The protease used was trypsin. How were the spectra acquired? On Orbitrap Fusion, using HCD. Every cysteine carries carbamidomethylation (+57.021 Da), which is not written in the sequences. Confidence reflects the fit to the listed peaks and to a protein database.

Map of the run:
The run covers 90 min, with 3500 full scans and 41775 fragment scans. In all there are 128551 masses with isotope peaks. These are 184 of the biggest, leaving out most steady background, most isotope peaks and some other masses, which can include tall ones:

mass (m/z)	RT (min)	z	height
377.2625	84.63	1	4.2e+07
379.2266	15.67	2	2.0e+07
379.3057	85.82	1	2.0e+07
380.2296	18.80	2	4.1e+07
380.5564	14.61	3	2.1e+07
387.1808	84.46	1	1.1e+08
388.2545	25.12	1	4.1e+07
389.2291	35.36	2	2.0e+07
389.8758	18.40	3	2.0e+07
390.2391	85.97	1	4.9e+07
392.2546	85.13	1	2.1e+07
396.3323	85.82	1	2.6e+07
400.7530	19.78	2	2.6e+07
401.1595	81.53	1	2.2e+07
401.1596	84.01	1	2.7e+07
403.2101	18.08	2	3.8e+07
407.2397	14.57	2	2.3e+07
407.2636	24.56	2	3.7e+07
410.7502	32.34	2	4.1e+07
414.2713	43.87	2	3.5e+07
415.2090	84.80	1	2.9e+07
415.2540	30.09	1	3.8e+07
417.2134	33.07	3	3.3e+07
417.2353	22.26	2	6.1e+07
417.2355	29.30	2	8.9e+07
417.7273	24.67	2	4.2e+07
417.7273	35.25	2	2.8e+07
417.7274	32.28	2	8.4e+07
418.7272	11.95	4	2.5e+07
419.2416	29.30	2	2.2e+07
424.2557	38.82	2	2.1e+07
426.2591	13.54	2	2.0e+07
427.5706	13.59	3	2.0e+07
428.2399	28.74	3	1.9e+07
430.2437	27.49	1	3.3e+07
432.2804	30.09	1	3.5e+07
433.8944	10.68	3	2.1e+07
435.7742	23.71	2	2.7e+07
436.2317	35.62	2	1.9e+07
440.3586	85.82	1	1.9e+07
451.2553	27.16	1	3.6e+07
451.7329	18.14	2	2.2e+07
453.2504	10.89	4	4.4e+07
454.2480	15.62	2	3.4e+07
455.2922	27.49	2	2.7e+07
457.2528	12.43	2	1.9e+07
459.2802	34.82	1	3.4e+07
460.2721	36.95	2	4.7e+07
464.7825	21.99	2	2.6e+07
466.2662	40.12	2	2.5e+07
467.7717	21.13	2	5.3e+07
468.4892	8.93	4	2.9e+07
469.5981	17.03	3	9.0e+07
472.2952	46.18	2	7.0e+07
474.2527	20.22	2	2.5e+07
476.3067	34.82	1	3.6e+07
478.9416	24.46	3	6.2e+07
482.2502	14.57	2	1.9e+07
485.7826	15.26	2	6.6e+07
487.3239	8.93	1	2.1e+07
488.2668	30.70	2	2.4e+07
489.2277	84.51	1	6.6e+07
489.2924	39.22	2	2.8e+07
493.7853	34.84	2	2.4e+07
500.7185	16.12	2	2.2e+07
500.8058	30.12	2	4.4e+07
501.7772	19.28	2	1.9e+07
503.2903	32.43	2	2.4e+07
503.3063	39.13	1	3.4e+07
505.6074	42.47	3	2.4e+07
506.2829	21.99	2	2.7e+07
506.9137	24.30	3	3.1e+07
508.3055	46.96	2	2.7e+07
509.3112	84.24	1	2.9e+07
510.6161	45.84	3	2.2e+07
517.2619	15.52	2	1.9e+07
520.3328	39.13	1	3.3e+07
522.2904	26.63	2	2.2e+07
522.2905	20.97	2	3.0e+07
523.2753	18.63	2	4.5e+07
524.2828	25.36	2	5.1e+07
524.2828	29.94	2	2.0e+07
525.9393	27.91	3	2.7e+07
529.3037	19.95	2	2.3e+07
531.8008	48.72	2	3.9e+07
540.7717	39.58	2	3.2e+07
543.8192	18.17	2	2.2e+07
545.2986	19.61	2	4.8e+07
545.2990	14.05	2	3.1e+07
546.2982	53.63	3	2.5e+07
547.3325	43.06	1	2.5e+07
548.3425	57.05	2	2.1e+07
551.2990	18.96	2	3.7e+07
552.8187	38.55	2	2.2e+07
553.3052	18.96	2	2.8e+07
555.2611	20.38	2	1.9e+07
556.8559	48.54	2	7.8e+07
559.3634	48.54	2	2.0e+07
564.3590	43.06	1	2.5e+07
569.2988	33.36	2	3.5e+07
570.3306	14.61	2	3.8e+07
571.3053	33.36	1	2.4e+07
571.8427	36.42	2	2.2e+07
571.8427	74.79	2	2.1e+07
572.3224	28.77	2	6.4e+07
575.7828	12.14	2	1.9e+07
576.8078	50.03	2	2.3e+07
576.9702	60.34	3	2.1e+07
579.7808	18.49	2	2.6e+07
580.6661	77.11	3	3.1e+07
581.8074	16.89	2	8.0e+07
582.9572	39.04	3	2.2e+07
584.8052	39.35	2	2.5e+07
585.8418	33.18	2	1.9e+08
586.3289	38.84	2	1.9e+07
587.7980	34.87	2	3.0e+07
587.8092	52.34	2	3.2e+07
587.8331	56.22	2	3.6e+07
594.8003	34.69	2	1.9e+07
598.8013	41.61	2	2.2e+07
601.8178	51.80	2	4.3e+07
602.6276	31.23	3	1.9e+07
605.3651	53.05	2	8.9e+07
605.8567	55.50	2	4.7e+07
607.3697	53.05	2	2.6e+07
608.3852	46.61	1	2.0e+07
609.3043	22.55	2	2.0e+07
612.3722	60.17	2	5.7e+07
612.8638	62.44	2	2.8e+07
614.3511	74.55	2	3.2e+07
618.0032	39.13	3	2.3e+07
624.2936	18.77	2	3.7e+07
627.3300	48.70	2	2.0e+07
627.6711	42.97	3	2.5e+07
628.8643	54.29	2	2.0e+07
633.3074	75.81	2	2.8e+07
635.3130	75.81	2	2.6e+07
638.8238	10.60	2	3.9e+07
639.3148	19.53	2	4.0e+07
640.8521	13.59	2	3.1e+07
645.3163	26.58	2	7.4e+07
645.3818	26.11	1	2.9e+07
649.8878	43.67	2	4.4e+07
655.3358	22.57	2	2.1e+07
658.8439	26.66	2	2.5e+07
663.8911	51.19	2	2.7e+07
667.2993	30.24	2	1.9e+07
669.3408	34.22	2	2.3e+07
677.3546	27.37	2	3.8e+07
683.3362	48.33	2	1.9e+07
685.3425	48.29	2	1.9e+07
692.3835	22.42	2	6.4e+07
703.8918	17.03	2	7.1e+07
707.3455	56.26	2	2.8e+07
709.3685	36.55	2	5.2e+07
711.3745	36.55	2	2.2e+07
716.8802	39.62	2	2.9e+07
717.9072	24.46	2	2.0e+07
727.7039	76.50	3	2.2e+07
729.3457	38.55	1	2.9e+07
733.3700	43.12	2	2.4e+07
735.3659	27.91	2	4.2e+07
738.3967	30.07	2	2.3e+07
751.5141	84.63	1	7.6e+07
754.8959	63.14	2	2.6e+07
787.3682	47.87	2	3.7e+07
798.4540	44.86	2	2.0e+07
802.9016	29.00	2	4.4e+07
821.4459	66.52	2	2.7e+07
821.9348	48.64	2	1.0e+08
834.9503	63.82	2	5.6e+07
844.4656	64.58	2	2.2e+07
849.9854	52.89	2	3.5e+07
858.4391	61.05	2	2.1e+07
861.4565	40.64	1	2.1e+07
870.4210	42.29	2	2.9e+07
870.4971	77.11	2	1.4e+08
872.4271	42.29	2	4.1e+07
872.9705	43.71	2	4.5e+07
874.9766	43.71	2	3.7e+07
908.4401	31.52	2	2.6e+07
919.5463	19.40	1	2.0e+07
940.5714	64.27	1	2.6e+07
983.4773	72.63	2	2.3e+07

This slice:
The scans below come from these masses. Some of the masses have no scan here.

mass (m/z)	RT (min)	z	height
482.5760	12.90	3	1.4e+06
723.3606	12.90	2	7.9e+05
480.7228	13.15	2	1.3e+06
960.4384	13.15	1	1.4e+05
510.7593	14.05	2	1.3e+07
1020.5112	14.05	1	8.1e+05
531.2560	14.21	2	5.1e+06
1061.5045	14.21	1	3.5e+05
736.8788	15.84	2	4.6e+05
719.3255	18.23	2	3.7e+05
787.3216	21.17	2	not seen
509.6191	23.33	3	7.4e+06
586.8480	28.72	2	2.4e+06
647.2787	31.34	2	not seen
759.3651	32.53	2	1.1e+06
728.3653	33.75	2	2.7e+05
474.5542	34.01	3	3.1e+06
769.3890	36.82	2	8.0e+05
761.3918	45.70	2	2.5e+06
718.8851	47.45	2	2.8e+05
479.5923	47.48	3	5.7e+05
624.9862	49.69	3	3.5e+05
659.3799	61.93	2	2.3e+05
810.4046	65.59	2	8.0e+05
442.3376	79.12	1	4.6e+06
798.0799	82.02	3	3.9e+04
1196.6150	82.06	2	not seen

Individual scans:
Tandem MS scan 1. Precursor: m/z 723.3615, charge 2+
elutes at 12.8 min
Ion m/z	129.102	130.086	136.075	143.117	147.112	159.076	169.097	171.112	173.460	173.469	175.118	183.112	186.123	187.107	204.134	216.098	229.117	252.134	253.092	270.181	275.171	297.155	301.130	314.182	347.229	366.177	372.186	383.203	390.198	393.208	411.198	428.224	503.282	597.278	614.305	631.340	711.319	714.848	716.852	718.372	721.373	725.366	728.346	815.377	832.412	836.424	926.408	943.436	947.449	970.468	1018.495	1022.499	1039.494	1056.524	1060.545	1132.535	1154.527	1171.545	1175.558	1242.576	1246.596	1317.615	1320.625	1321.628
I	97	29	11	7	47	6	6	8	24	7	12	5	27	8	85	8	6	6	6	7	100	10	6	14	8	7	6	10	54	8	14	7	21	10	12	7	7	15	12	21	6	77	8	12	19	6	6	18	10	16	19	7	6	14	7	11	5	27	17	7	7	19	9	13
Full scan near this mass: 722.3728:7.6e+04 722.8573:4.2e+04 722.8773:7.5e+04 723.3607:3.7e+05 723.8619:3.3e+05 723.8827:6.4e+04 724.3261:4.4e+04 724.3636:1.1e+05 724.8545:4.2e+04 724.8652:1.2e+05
Candidates, best first: {"KGQNWNSQIDAGK": "99%"}
Annotation: y_3 at 275.171; y_1-H2O at 129.102; y_2 at 204.134; y_4 at 390.198; y_1 at 147.112; y_1-NH3 at 130.086; b_2 at 186.123; b_10 at 1171.545; y_5 at 503.282; y_7 at 718.372; y_12 at 1317.615; y_9 at 1018.495; y_8 at 832.412; b_8 at 943.436; parent-NH3²⁺ at 714.848; b_4-NH3 at 411.198; b_3 at 314.182; b_9 at 1056.524; b_5 at 614.305; b_7 at 815.377; y_10 at 1132.535; b_3-NH3 at 297.155; b_5-NH3 at 597.278; b_6 at 728.346; y_2-NH3 at 187.107; internal-SQ at 216.098; y_6 at 631.340; b_6-NH3 at 711.319; b_4 at 428.224; b_11 at 1242.576; b_9-NH3 at 1039.494; internal-ID at 229.117; b_8-NH3 at 926.408; b_2-NH3 at 169.097; internal-NW at 301.130; y_4-H2O at 372.186; b_10-NH3 at 1154.527

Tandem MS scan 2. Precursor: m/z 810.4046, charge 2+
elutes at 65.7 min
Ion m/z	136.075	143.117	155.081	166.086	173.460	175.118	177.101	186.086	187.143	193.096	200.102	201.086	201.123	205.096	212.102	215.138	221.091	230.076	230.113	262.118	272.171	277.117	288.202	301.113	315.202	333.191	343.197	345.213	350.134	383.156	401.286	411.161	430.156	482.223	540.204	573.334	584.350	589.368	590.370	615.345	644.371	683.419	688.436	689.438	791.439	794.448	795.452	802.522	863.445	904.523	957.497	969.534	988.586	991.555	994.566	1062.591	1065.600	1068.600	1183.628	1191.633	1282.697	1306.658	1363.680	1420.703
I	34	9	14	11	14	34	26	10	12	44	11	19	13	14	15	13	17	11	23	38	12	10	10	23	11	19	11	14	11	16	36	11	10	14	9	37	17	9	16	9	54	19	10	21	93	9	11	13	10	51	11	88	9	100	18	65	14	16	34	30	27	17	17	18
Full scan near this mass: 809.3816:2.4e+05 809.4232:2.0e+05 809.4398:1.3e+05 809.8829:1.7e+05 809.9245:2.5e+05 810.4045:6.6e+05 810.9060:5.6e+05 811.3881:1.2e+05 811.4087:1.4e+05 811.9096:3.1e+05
Candidates, best first: {"GAAGGDEASLFAGDLLR": "99%"}
Annotation: y_9 at 991.555; y_7 at 791.439; y_10 at 1062.591; y_6 at 644.371; y_8 at 904.523; y_5 at 573.334; y_3 at 401.286; y_1 at 175.118; y_11 at 1191.633; internal-AGGD at 301.113; internal-EA at 201.086; y_14 at 1420.703; y_13 at 1363.680; y_12 at 1306.658; internal-SL at 201.123; b_6-H2O at 411.161; b_3 at 200.102; internal-GGD at 230.076; y_2 at 288.202; internal-AGG at 186.086; b_7-H2O at 540.204

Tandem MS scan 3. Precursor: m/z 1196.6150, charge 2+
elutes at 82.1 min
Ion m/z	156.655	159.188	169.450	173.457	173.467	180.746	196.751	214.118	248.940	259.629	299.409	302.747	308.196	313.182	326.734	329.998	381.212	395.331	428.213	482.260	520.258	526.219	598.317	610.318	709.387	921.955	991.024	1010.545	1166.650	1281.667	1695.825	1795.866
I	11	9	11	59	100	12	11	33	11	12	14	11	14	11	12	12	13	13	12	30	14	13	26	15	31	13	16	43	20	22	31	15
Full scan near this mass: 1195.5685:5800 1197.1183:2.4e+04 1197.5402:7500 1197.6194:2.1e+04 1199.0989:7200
Candidates, best first: {"VNIEAAVEDGLDGVSTIVQTYAK": "90%"}
Annotation: y_9 at 1010.545; b_2 at 214.118; y_6 at 709.387; y_16 at 1695.825; y_4 at 482.260; b_6 at 598.317; y_12 at 1281.667; y_11 at 1166.650; y_5 at 610.318; y_3 at 381.212; internal-NIEA at 428.213

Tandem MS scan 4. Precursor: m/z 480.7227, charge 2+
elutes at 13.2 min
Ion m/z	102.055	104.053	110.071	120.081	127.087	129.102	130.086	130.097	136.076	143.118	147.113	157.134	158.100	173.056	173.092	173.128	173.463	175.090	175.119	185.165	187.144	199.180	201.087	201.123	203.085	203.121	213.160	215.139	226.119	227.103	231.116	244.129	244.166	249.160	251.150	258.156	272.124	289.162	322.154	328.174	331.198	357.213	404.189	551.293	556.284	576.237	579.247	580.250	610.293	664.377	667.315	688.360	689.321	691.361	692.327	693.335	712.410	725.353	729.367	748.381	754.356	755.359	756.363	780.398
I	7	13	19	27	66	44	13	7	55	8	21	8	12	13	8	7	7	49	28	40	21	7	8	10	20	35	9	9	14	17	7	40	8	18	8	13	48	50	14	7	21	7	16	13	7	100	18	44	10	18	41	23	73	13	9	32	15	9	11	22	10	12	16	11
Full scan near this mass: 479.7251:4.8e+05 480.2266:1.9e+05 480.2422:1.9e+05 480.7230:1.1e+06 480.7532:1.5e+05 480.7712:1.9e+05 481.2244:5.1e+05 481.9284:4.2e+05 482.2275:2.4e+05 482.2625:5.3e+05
Candidates, best first: {"N(+0.98)GVIGDDNR": "98%"}
Annotation: y_5 at 576.237; y_6 at 689.321; y_2 at 289.162; b_3 at 272.124; a_3 at 244.129; y_1 at 175.119; y_3 at 404.189; b_2 at 173.056

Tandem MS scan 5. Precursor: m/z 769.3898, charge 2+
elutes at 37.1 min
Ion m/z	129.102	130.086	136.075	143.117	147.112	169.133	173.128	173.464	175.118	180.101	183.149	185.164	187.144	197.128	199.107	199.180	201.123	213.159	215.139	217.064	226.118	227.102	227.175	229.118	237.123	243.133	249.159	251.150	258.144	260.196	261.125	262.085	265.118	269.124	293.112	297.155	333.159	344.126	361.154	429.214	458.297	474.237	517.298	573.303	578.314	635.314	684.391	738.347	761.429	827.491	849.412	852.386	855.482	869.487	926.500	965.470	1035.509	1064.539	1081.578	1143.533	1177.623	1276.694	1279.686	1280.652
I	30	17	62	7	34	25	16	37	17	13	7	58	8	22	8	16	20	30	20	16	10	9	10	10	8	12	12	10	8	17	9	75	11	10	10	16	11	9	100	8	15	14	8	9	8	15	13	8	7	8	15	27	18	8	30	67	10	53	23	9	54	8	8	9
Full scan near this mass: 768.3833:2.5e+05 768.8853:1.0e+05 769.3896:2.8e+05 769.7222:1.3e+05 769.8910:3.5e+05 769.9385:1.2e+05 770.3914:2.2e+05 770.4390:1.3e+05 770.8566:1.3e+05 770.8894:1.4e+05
Candidates, best first: {"M(+15.99)NVLVINCGSSSLK": "99%"}
Annotation: b_3 at 361.154; b_2 at 262.085; y_9 at 965.470; internal-VL-CO at 185.164; y_11 at 1177.623; y_10 at 1064.539; y_1 at 147.112; internal-VL at 213.159; y_1-H2O at 129.102; y_8 at 852.386; internal-SL at 201.123; y_1-NH3 at 130.086; y_2 at 260.196; internal-SL-CO at 173.128; b_3-CH4SO at 297.155; b_4 at 474.237; a_3 at 333.159; b_5 at 573.303; b_3-NH3 at 344.126; y_7 at 738.347; y_6 at 578.314; y_12 at 1276.694

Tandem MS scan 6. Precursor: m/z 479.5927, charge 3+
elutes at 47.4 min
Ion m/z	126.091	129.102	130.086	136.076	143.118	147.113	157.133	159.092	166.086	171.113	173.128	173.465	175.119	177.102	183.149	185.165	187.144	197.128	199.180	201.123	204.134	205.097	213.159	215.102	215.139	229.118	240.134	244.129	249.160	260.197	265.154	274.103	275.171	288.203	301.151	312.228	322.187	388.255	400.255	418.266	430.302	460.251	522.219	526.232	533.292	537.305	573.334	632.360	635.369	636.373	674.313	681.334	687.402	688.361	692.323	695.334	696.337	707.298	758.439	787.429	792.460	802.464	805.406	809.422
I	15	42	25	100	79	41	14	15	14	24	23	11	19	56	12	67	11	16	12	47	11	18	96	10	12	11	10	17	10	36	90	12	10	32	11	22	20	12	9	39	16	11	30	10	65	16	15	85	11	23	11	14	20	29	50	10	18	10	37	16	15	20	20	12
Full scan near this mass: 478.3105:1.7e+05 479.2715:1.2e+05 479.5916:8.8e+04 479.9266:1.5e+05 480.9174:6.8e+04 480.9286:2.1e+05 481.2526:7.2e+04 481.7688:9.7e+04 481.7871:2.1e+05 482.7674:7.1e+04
Candidates, best first: {"KDDYLGIVDGTIK": "99%"}
Annotation: Imm-Y at 136.076; y_6 at 632.360; y_5 at 533.292; b_6 at 692.323; y_4-NH3²⁺ at 201.123; y_1-H2O at 129.102; y_1 at 147.113; y_4 at 418.266; y_2 at 260.197; b_4 at 522.219; y_1-NH3 at 130.086; y_8 at 802.464; b_7 at 805.406; b_2 at 244.129; internal-DGT at 274.103; b_6-H2O at 674.313; y_4-H2O at 400.255

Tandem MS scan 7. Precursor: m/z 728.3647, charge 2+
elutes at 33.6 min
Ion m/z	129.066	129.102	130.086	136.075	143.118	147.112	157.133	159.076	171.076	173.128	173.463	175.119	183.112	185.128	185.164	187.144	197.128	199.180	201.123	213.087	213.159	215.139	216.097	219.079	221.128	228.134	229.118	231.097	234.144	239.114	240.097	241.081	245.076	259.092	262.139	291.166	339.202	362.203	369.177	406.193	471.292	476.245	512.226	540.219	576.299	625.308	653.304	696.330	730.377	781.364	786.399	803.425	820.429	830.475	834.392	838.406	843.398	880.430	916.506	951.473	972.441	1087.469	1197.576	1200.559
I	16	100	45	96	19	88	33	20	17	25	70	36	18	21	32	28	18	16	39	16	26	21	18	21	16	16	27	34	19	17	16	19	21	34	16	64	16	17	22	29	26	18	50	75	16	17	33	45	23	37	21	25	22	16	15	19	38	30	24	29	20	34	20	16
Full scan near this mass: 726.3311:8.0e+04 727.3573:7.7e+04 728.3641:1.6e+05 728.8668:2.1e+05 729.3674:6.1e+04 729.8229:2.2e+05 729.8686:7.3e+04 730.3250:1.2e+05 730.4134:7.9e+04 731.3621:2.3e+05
Candidates, best first: {"(-17.03)-QYQHIQVAVDGSK": "99%"}
Annotation: y_1-H2O at 129.102; Imm-Y at 136.075; y_1 at 147.112; b_4 at 540.219; y_3 at 291.166; a_4 at 512.226; y_1-NH3 at 130.086; b_6 at 781.364; b_5 at 653.304; b_7 at 880.430; b_8 at 951.473; y_4 at 406.193; y_8 at 803.425; y_9 at 916.506; y_8-NH3 at 786.399; y_2 at 234.144; a_5 at 625.308; y_6 at 576.299

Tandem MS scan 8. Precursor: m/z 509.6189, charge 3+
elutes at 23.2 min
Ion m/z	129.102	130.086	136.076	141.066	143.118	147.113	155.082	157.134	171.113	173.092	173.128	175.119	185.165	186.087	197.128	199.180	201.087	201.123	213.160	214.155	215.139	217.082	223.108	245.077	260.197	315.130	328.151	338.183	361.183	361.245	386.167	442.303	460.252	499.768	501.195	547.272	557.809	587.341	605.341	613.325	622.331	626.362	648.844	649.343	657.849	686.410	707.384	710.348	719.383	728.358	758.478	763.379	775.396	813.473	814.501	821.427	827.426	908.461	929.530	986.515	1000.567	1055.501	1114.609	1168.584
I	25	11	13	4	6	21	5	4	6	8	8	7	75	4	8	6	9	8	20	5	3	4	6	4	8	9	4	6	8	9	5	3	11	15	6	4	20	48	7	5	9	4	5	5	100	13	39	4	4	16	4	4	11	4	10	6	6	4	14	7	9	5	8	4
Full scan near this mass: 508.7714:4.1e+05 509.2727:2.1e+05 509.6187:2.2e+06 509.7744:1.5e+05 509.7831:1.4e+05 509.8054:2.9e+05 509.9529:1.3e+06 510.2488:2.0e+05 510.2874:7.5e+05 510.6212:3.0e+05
Candidates, best first: {"IVAENADKVPE(+14.02)SLK": "60%", "none of these": "40%"}
Annotation: y_12²⁺ at 657.849; a_2 at 185.165; y_5 at 587.341; y_13²⁺ at 707.384; y_1-H2O at 129.102; y_1 at 147.113; b_2 at 213.160; y_10²⁺ at 557.809; y_8 at 929.530; y_6 at 686.410; y_1-NH3 at 130.086; y_7 at 814.501; y_11²⁺ at 622.331; internal-AEN at 315.130; y_9 at 1000.567; internal-AE at 201.087; internal-VP at 197.128; y_2 at 260.197; internal-AE-CO at 173.092; y_10 at 1114.609; internal-SL-CO at 173.128; internal-SL at 201.123; internal-VA-CO at 143.118; internal-VA at 171.113; y_12-NH3²⁺ at 649.343; internal-AENA at 386.167; y_12-H2O²⁺ at 648.844; y_11-H2O²⁺ at 613.325; internal-NA at 186.087; internal-PE(+14.02)S at 328.151

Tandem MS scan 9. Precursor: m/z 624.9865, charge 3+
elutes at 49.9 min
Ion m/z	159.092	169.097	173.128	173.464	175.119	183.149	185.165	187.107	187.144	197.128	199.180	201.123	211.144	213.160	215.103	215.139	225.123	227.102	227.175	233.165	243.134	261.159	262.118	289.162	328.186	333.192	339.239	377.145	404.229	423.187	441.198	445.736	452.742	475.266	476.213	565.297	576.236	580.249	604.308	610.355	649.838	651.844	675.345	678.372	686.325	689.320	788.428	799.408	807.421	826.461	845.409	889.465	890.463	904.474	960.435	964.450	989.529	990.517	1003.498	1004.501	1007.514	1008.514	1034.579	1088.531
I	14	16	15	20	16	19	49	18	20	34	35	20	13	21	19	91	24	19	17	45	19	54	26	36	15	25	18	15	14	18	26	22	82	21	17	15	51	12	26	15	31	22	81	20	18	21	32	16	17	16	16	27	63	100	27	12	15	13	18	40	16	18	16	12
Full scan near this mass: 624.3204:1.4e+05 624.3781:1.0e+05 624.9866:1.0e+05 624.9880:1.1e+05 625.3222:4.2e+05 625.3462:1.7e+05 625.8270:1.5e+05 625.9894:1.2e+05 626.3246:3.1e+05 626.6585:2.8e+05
Compared with scan 4, the neutral mass is about 912.51 Da heavier. Recurring here: that scan's y_1, y_2, y_5 and y_6.
Candidates, best first: {"VDFNVPIKN(+0.98)GVIGDDNR": "99%"}
Annotation: y_5 at 576.236; y_2 at 289.162; y_12²⁺ at 649.838; y_9 at 960.435; y_6 at 689.320; b_2 at 215.103; a_2 at 187.107; b_4 at 476.213; y_1 at 175.119; y_8 at 845.409; y_10 at 1088.531

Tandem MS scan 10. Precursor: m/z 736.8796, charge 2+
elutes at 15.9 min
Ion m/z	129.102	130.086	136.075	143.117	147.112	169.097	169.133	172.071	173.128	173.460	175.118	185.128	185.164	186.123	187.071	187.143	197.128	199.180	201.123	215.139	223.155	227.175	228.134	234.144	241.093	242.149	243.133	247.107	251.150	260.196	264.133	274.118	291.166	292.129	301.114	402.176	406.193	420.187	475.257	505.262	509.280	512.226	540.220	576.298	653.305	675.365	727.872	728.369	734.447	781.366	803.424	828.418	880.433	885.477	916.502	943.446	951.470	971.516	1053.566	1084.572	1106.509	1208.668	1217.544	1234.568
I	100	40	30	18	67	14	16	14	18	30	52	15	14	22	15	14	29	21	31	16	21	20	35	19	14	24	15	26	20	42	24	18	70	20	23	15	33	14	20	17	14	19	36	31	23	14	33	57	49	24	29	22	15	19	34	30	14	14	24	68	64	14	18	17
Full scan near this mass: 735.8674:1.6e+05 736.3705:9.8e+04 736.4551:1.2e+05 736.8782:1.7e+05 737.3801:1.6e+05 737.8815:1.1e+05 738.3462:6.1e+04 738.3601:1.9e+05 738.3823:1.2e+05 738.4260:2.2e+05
Against scan 7, this peptide measures about 17.03 Da heavier. Recurring here: that scan's y_1, y_2, y_3, y_4, y_6, y_8 and y_9.
Candidates, best first: {"QYQHIQVAVDGSK": "99%"}
Annotation: y_1-H2O at 129.102; y_3 at 291.166; y_1 at 147.112; parent-NH3²⁺ at 728.369; y_1-NH3 at 130.086; b_4-NH3 at 540.220; internal-QV at 228.134; y_9 at 916.502; y_4 at 406.193; parent-H2O²⁺ at 727.872; y_6 at 576.298; Imm-Y at 136.075; y_8 at 803.424; a_2 at 264.133; b_6-NH3 at 781.366; internal-IQ at 242.149; y_10 at 1053.566; b_5-NH3 at 653.305; internal-HI-CO at 223.155; internal-HI at 251.150; b_2 at 292.129; y_2 at 234.144; b_2-H2O at 274.118; y_5 at 505.262; b_7-NH3 at 880.433; b_3-H2O at 402.176; b_8-NH3 at 951.470; y_7 at 675.365; b_3 at 420.187

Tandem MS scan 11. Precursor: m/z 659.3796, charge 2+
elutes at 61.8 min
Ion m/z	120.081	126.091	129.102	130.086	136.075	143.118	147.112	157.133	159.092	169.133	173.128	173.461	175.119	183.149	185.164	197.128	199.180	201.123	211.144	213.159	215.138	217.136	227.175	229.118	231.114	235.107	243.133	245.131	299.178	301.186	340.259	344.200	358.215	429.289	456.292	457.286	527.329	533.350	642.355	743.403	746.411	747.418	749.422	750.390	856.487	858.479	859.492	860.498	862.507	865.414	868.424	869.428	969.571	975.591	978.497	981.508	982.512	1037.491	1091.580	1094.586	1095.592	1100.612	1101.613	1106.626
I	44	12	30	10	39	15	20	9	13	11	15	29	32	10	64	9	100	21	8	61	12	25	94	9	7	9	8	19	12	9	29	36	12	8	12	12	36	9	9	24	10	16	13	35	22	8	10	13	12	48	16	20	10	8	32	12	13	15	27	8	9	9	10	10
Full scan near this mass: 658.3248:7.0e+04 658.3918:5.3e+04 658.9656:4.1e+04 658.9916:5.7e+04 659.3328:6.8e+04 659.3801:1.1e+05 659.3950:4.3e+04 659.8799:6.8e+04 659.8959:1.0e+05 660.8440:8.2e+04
Candidates, best first: {"LLLIDGNSVAFR": "90%"}
Annotation: a_2 at 199.180; b_2 at 227.175; y_8 at 865.414; Imm-F at 120.081; y_7 at 750.390; y_9 at 978.497; y_1 at 175.119; b_3 at 340.259; y_10 at 1091.580

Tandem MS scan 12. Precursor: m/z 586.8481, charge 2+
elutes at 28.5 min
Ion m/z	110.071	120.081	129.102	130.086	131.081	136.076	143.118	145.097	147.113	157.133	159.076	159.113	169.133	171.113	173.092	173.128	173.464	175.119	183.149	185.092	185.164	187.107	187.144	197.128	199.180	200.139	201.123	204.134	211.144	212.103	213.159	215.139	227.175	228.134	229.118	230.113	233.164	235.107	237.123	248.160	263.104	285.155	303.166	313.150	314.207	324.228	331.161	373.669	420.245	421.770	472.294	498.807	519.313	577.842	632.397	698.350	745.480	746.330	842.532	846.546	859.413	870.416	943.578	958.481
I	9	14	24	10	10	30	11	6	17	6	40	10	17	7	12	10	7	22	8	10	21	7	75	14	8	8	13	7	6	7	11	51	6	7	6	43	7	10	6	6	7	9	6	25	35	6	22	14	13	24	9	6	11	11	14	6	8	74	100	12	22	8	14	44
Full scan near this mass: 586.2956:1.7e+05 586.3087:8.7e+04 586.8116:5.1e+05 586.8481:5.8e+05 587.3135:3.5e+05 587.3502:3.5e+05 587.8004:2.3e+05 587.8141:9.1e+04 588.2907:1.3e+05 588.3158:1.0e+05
Candidates, best first: {"TGATPLLVTATK": "99%"}
Annotation: y_8 at 842.532; b_3 at 230.113; b_2 at 159.076; internal-LVT at 314.207; b_4-H2O at 313.150; y_1-H2O at 129.102; y_8²⁺ at 421.770; b_4 at 331.161; y_1 at 147.113; y_9 at 943.578; y_6 at 632.397; y_4 at 420.245; parent-H2O²⁺ at 577.842; y_5 at 519.313; y_1-NH3 at 130.086; a_2 at 131.081; y_9²⁺ at 472.294; y_7 at 745.480; b_3-H2O at 212.103; y_10-H2O²⁺ at 498.807; y_2 at 248.160; internal-PLL at 324.228; a_4 at 303.166

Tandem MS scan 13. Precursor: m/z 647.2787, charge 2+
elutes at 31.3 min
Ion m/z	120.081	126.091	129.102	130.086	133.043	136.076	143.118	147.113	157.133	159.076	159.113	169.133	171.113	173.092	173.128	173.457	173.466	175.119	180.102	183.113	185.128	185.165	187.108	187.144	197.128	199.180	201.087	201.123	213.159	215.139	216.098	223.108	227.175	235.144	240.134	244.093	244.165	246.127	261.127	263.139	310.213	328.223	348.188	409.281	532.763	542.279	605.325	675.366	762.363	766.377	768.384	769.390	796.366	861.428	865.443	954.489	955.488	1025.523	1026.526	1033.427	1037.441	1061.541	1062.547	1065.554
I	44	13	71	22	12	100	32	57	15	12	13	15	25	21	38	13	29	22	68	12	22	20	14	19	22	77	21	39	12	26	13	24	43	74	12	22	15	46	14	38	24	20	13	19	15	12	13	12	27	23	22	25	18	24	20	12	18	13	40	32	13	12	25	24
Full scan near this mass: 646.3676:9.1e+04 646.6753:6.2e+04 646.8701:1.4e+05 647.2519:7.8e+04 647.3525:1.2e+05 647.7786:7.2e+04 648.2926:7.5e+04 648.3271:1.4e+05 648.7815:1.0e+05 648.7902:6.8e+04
Candidates, best first: {"LM(+15.99)EMNSFYDK": "60%", "none of these": "40%"}
Annotation: Imm-Y at 136.076; y_1-H2O at 129.102; y_1 at 147.113; Imm-F at 120.081; y_8 at 1033.427; b_2-CH4SO at 197.128; y_1-NH3 at 130.086; b_2 at 261.127

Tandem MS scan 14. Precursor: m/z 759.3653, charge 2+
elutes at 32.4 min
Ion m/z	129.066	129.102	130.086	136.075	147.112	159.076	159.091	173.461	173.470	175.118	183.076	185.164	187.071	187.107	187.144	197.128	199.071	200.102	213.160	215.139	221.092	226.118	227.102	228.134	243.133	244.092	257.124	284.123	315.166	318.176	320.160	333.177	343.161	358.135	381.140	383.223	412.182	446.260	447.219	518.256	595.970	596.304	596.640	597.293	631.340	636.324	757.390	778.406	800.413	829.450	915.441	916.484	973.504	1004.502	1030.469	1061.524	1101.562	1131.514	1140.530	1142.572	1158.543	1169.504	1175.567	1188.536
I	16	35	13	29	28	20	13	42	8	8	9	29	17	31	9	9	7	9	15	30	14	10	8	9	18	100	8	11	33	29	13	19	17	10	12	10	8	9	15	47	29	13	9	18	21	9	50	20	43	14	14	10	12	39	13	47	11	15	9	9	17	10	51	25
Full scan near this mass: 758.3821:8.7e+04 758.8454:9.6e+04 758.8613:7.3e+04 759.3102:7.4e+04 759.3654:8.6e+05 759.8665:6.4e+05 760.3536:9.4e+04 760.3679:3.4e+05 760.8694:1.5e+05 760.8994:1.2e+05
Candidates, best first: {"GADVNGPEFIAEGNK": "99%"}
Annotation: b_3 at 244.092; y_11 at 1175.567; y_10 at 1061.524; y_5 at 518.256; y_9 at 1004.502; y_1-H2O at 129.102; a_4 at 315.166; y_3 at 318.176; y_1 at 147.112; y_6 at 631.340; y_7 at 778.406; b_4 at 343.161; y_11-NH3 at 1158.543; b_2 at 129.066; y_4 at 447.219; y_1-NH3 at 130.086; internal-GPE at 284.123

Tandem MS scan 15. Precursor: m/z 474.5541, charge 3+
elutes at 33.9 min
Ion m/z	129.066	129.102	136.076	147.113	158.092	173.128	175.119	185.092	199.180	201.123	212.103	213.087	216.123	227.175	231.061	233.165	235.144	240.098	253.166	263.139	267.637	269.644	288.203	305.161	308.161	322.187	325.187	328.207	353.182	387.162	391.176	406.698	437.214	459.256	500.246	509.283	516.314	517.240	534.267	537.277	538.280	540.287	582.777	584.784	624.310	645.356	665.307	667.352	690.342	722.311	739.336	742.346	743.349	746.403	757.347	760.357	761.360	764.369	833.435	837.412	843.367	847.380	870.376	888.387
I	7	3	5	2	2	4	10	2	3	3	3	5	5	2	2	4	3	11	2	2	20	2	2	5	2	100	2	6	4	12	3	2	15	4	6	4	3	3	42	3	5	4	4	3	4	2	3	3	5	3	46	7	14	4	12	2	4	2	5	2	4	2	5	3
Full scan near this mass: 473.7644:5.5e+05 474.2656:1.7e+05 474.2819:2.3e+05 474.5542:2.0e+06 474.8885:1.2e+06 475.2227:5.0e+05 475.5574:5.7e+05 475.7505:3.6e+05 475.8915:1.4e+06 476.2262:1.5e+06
Candidates, best first: {"EQLRDDMPDFR": "99%"}
Annotation: y_2 at 322.187; b_6-H2O at 739.336; y_4 at 534.267; y_4²⁺ at 267.637; y_3 at 437.214; b_6 at 757.347; internal-RDD at 387.162; b_2-H2O at 240.098; y_1 at 175.119; internal-LRDD at 500.246; internal-PD at 213.087; b_7-H2O at 870.376; y_2-NH3 at 305.161; b_4-H2O at 509.283; y_9²⁺ at 582.777; b_3-H2O at 353.182; b_5-H2O at 624.310; y_5 at 665.307; b_7 at 888.387; y_4-NH3 at 517.240; internal-DD at 231.061; y_1-NH3 at 158.092; internal-PD-CO at 185.092

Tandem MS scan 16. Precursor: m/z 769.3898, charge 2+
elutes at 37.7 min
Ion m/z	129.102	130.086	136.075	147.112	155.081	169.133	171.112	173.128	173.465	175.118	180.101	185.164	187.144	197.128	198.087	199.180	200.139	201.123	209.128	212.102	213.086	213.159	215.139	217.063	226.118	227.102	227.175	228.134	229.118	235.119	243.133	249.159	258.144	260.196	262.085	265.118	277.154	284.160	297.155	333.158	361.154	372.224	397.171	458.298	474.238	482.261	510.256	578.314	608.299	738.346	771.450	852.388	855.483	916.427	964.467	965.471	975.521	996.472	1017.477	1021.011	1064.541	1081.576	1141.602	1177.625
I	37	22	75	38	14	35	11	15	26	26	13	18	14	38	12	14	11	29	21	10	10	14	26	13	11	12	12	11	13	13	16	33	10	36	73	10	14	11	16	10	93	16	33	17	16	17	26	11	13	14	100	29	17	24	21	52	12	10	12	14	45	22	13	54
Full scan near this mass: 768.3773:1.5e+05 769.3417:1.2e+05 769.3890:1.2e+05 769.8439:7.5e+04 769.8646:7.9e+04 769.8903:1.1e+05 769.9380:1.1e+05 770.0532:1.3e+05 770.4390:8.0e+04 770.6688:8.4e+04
The same precursor as scan 5. Recurring here: scan 5's y_1, y_2, y_6, y_7, y_8, y_9, y_10 and y_11.
Candidates, best first: {"M(+15.99)NVLVINCGSSSLK": "99%"}
Annotation: b_3 at 361.154; b_2 at 262.085; y_11 at 1177.625; y_9 at 965.471; y_10 at 1064.541; y_1 at 147.112; y_1-H2O at 129.102; y_2 at 260.196; y_8 at 852.388; y_1-NH3 at 130.086; b_4 at 474.238; b_3-CH4SO at 297.155; y_7 at 738.346; b_9 at 1017.477; b_2-CH4SO at 198.087; y_6 at 578.314; a_3 at 333.158

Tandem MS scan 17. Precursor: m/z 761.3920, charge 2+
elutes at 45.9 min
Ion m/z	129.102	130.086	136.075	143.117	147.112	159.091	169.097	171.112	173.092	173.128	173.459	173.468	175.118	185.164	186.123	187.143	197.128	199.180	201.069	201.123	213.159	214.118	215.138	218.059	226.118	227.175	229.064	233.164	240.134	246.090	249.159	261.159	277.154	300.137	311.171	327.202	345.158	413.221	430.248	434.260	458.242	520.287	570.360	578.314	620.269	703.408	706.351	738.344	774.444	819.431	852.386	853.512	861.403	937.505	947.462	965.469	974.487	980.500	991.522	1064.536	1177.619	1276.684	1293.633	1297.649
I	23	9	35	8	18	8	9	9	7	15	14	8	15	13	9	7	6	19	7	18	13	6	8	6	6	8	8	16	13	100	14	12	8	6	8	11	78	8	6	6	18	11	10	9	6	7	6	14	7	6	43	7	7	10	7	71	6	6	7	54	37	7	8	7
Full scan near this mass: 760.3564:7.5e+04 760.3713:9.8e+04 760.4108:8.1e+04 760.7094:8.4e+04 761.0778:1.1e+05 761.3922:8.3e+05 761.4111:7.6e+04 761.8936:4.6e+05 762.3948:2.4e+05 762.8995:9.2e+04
Compared with scan 5, the neutral mass is about 16.00 Da lighter. Recurring here: that scan's y_1, y_6, y_7, y_8, y_9, y_10, y_11 and y_12. Moved by the same mass: that scan's b_2 to 246.090, b_3 to 345.158, b_4 to 458.242.
Candidates, best first: {"MNVLVINCGSSSLK": "99%"}
Annotation: b_2 at 246.090; b_3 at 345.158; y_9 at 965.469; y_10 at 1064.536; y_8 at 852.386; y_11 at 1177.619; y_1-H2O at 129.102; y_1 at 147.112; internal-SL at 201.123; b_4 at 458.242; internal-SL-CO at 173.128; y_7 at 738.344; internal-VL-CO at 185.164; internal-VL at 213.159; internal-NVL at 327.202; y_1-NH3 at 130.086; y_6 at 578.314; internal-NV-CO at 186.123; b_2-NH3 at 229.064; y_12 at 1276.684; y_9-H2O at 947.462; a_4 at 430.248; internal-NV at 214.118; y_4 at 434.260; internal-CG at 218.059

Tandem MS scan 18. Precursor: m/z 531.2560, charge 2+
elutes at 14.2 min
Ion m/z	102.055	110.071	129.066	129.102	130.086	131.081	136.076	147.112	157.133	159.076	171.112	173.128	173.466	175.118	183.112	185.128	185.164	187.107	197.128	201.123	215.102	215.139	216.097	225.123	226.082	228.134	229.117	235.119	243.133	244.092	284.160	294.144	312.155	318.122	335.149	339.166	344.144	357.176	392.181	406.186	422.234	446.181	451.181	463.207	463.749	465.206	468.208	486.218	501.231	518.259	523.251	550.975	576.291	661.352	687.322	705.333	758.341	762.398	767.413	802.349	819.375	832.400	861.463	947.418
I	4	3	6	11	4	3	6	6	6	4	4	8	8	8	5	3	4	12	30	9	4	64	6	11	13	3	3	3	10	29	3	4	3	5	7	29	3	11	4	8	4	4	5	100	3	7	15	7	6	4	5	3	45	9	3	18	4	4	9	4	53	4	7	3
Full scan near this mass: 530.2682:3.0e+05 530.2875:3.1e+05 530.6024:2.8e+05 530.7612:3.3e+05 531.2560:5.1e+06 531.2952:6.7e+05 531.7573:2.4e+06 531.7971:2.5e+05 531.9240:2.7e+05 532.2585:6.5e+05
Candidates, best first: {"EINEIGACR": "99%"}
Annotation: y_4 at 463.207; a_2 at 215.139; y_7 at 819.375; y_5 at 576.291; b_3-H2O at 339.166; internal-NE at 244.092; y_6 at 705.333; b_4-H2O at 468.208; internal-NE-H2O at 226.082; b_3 at 357.176; b_2-H2O at 225.123; b_2 at 243.133; y_1 at 175.118; y_3 at 406.186; y_2 at 335.149; b_4 at 486.218; internal-NE-CO at 216.097; internal-GA at 129.066; y_2-NH3 at 318.122; a_1 at 102.055; internal-IG at 171.112; y_4-NH3 at 446.181; y_7-NH3 at 802.349; internal-IN at 228.134; y_6-H2O at 687.322

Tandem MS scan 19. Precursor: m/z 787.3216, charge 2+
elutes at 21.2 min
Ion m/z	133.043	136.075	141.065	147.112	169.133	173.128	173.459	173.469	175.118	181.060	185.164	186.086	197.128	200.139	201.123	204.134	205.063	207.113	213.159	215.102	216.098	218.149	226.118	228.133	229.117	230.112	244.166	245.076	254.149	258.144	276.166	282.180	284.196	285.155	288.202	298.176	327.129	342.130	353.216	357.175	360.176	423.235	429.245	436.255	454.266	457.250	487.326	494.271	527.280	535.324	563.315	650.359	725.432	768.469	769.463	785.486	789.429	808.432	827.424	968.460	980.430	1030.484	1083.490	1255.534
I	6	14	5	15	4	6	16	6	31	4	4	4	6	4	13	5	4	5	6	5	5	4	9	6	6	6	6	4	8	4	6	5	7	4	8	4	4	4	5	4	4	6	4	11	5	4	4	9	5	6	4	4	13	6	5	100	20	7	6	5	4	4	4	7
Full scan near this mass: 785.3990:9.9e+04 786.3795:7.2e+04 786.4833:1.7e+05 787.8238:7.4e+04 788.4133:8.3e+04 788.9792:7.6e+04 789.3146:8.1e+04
Candidates, best first: {"GNM(+15.99)GDDCGTGVAFTR": "99%"}
Annotation: y_1 at 175.118; y_4 at 494.271; y_12 at 1255.534; y_8 at 808.432; y_3 at 423.235; y_2 at 276.166; Imm-C(cam) at 133.043; y_9 at 968.460; y_6 at 650.359; y_10 at 1083.490

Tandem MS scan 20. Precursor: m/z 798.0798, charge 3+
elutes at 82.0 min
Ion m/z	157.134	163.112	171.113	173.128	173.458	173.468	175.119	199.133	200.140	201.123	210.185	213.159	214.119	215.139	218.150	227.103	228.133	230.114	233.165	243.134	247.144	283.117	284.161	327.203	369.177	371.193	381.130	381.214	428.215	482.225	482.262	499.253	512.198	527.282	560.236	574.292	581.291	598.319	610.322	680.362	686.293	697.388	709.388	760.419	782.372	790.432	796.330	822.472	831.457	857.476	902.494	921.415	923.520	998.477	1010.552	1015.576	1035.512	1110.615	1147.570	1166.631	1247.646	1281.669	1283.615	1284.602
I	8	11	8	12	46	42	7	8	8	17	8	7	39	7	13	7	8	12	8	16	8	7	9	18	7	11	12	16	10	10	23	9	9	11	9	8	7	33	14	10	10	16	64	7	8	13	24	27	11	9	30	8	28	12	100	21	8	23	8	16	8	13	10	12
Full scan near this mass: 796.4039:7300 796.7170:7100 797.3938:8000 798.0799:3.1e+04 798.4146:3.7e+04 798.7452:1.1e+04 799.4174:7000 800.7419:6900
Same neutral mass as scan 3, at another charge and at about the same time. Shared peaks include that scan's b_6, y_3, y_4, y_5, y_6, y_9, y_11 and y_12.
Candidates, best first: {"VNIEAAVEDGLDGVSTIVQTYAK": "99%"}
Annotation: y_9 at 1010.552; y_6 at 709.388; b_2 at 214.119; b_6 at 598.319; y_8 at 923.520; y_7 at 822.472; y_4 at 482.262; b_3 at 327.203; y_2-NH3 at 201.123; internal-IE at 243.134; b_7 at 697.388; y_11 at 1166.631; y_3 at 381.214; y_5 at 610.322; y_12 at 1281.669; y_2 at 218.150; internal-QT at 230.114; b_10 at 998.477; b_5 at 527.282; internal-EAAV at 371.193; b_13 at 1283.615; b_7-NH3 at 680.362; internal-NIEA at 428.215; internal-NI at 228.133; internal-AV at 171.113; y_2-H2O at 200.140; internal-TI at 215.139; internal-IV at 213.159; b_6-NH3 at 581.291

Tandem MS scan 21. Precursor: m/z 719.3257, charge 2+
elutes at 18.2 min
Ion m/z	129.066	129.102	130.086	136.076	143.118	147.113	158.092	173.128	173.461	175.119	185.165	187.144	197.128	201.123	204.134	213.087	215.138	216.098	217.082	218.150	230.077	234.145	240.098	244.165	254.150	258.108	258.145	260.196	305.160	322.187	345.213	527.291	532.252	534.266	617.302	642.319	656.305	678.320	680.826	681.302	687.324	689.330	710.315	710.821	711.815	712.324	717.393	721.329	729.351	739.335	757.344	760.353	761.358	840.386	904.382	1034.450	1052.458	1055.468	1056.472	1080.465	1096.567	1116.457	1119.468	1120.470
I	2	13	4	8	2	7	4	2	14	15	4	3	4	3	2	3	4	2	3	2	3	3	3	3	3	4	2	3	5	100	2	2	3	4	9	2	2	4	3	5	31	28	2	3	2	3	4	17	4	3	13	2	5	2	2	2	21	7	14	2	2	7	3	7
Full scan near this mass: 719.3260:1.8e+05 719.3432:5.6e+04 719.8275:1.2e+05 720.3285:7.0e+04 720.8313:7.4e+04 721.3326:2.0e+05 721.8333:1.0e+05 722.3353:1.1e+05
Against scan 15, this peptide measures about 16.00 Da heavier. The peaks in common include scan 15's b_6, y_1, y_2 and y_4. Moved by the same mass: scan 15's b_7 to 904.382, y_5 to 681.302.
Candidates, best first: {"EQLRDDM(+15.99)PDFR": "99%"}
Annotation: y_2 at 322.187; parent-CH4SO²⁺ at 687.324; b_9-CH4SO at 1052.458; y_1 at 175.119; b_6 at 757.344; y_5-CH4SO at 617.302; b_9 at 1116.457; y_5 at 681.302; y_2-NH3 at 305.160; y_4 at 534.266; a_6 at 729.351; b_2 at 258.108; y_1-NH3 at 158.092; b_2-H2O at 240.098; b_6-H2O at 739.335; parent-H2O²⁺ 13C at 710.821; parent-H2O²⁺ at 710.315; b_5 at 642.319; b_4 at 527.291; b_7-CH4SO at 840.386; b_7 at 904.382

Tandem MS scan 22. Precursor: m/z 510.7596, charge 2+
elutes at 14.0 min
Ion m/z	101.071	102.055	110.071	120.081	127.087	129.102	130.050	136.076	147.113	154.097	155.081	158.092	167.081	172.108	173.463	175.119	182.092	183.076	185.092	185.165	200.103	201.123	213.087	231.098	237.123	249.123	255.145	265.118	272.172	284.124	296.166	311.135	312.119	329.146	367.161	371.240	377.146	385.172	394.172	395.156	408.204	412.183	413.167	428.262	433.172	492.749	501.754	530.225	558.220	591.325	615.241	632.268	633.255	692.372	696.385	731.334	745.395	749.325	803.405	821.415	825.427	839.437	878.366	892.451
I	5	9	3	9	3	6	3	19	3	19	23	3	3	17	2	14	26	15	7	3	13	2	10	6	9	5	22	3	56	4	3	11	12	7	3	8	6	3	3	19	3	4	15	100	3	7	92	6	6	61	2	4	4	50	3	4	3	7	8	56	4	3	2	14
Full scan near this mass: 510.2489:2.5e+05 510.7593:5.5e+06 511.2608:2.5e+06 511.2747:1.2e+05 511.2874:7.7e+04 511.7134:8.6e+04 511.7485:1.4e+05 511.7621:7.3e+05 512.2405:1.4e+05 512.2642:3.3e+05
Candidates, best first: {"QAETYGVPR": "99%"}
Annotation: y_4 at 428.262; parent-H2O²⁺ at 501.754; y_5 at 591.325; y_2 at 272.172; y_7 at 821.415; y_6 at 692.372; b_2-H2O at 182.092; y_2-NH3 at 255.145; Imm-Y at 136.076; a_2 at 172.108; b_4-NH3 at 413.167; b_2-NH3 at 183.076; y_8 at 892.451; y_1 at 175.119; b_2 at 200.103; b_3-NH3 at 312.119; b_3-H2O at 311.135; internal-ET-H2O at 213.087; Imm-E at 102.055; internal-TY-CO at 237.123; y_3 at 371.240; y_7-H2O at 803.405; b_3 at 329.146; internal-ET at 231.098; a_1 at 101.071; b_7-H2O at 731.334; b_4-H2O at 412.183; b_6-NH3 at 633.255; b_6-H2O at 632.268; y_5²⁺ at 296.166; y_1-NH3 at 158.092; internal-TY at 265.118

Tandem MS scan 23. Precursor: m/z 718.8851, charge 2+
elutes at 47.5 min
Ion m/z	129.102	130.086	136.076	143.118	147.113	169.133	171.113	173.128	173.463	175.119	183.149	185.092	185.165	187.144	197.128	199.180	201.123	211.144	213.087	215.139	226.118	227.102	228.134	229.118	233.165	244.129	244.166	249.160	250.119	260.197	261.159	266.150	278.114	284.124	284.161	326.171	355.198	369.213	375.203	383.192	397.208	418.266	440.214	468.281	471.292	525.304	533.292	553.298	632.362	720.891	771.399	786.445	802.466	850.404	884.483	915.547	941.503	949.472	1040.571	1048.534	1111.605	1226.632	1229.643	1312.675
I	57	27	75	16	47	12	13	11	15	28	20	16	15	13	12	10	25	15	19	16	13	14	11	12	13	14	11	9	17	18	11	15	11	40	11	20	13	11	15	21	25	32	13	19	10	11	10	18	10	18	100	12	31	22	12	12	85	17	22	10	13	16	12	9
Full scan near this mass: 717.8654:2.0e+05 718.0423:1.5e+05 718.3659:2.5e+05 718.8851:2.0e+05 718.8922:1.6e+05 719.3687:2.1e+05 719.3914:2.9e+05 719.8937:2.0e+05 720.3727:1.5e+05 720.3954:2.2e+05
The same neutral mass as scan 6, in a different charge state and at about the same time. Shared peaks include scan 6's b_2, y_1, y_2, y_4, y_5, y_6 and y_8.
Candidates, best first: {"KDDYLGIVDGTIK": "99%"}
Annotation: Imm-Y at 136.076; y_1-H2O at 129.102; y_1 at 147.113; y_4 at 418.266; y_8 at 802.466; y_1-NH3 at 130.086; y_2 at 260.197; b_2-NH3 at 227.102; b_2 at 244.129; b_2-H2O at 226.118; y_9 at 915.547; y_6 at 632.362; y_5 at 533.292

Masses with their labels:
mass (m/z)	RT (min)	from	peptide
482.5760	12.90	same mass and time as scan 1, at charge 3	KGQNWNSQIDAGK
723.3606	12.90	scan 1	KGQNWNSQIDAGK
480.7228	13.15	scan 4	N(+0.98)GVIGDDNR
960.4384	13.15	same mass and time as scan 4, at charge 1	N(+0.98)GVIGDDNR
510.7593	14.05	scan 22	QAETYGVPR
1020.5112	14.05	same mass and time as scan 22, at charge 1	QAETYGVPR
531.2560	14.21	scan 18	EINEIGACR
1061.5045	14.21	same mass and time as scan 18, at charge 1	EINEIGACR
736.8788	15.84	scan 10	QYQHIQVAVDGSK
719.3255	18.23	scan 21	EQLRDDM(+15.99)PDFR
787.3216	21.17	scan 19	GNM(+15.99)GDDCGTGVAFTR
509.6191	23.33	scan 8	IVAENADKVPE(+14.02)SLK (uncertain)
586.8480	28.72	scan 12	TGATPLLVTATK
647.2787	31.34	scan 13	LM(+15.99)EMNSFYDK (uncertain)
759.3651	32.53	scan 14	GADVNGPEFIAEGNK
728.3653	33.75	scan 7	(-17.03)-QYQHIQVAVDGSK
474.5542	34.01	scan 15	EQLRDDMPDFR
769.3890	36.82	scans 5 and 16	M(+15.99)NVLVINCGSSSLK
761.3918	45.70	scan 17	MNVLVINCGSSSLK
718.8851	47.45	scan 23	KDDYLGIVDGTIK
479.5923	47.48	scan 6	KDDYLGIVDGTIK
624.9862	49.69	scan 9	VDFNVPIKN(+0.98)GVIGDDNR
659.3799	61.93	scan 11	LLLIDGNSVAFR
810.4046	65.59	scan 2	GAAGGDEASLFAGDLLR
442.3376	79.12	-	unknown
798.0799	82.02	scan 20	VNIEAAVEDGLDGVSTIVQTYAK
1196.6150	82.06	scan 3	VNIEAAVEDGLDGVSTIVQTYAK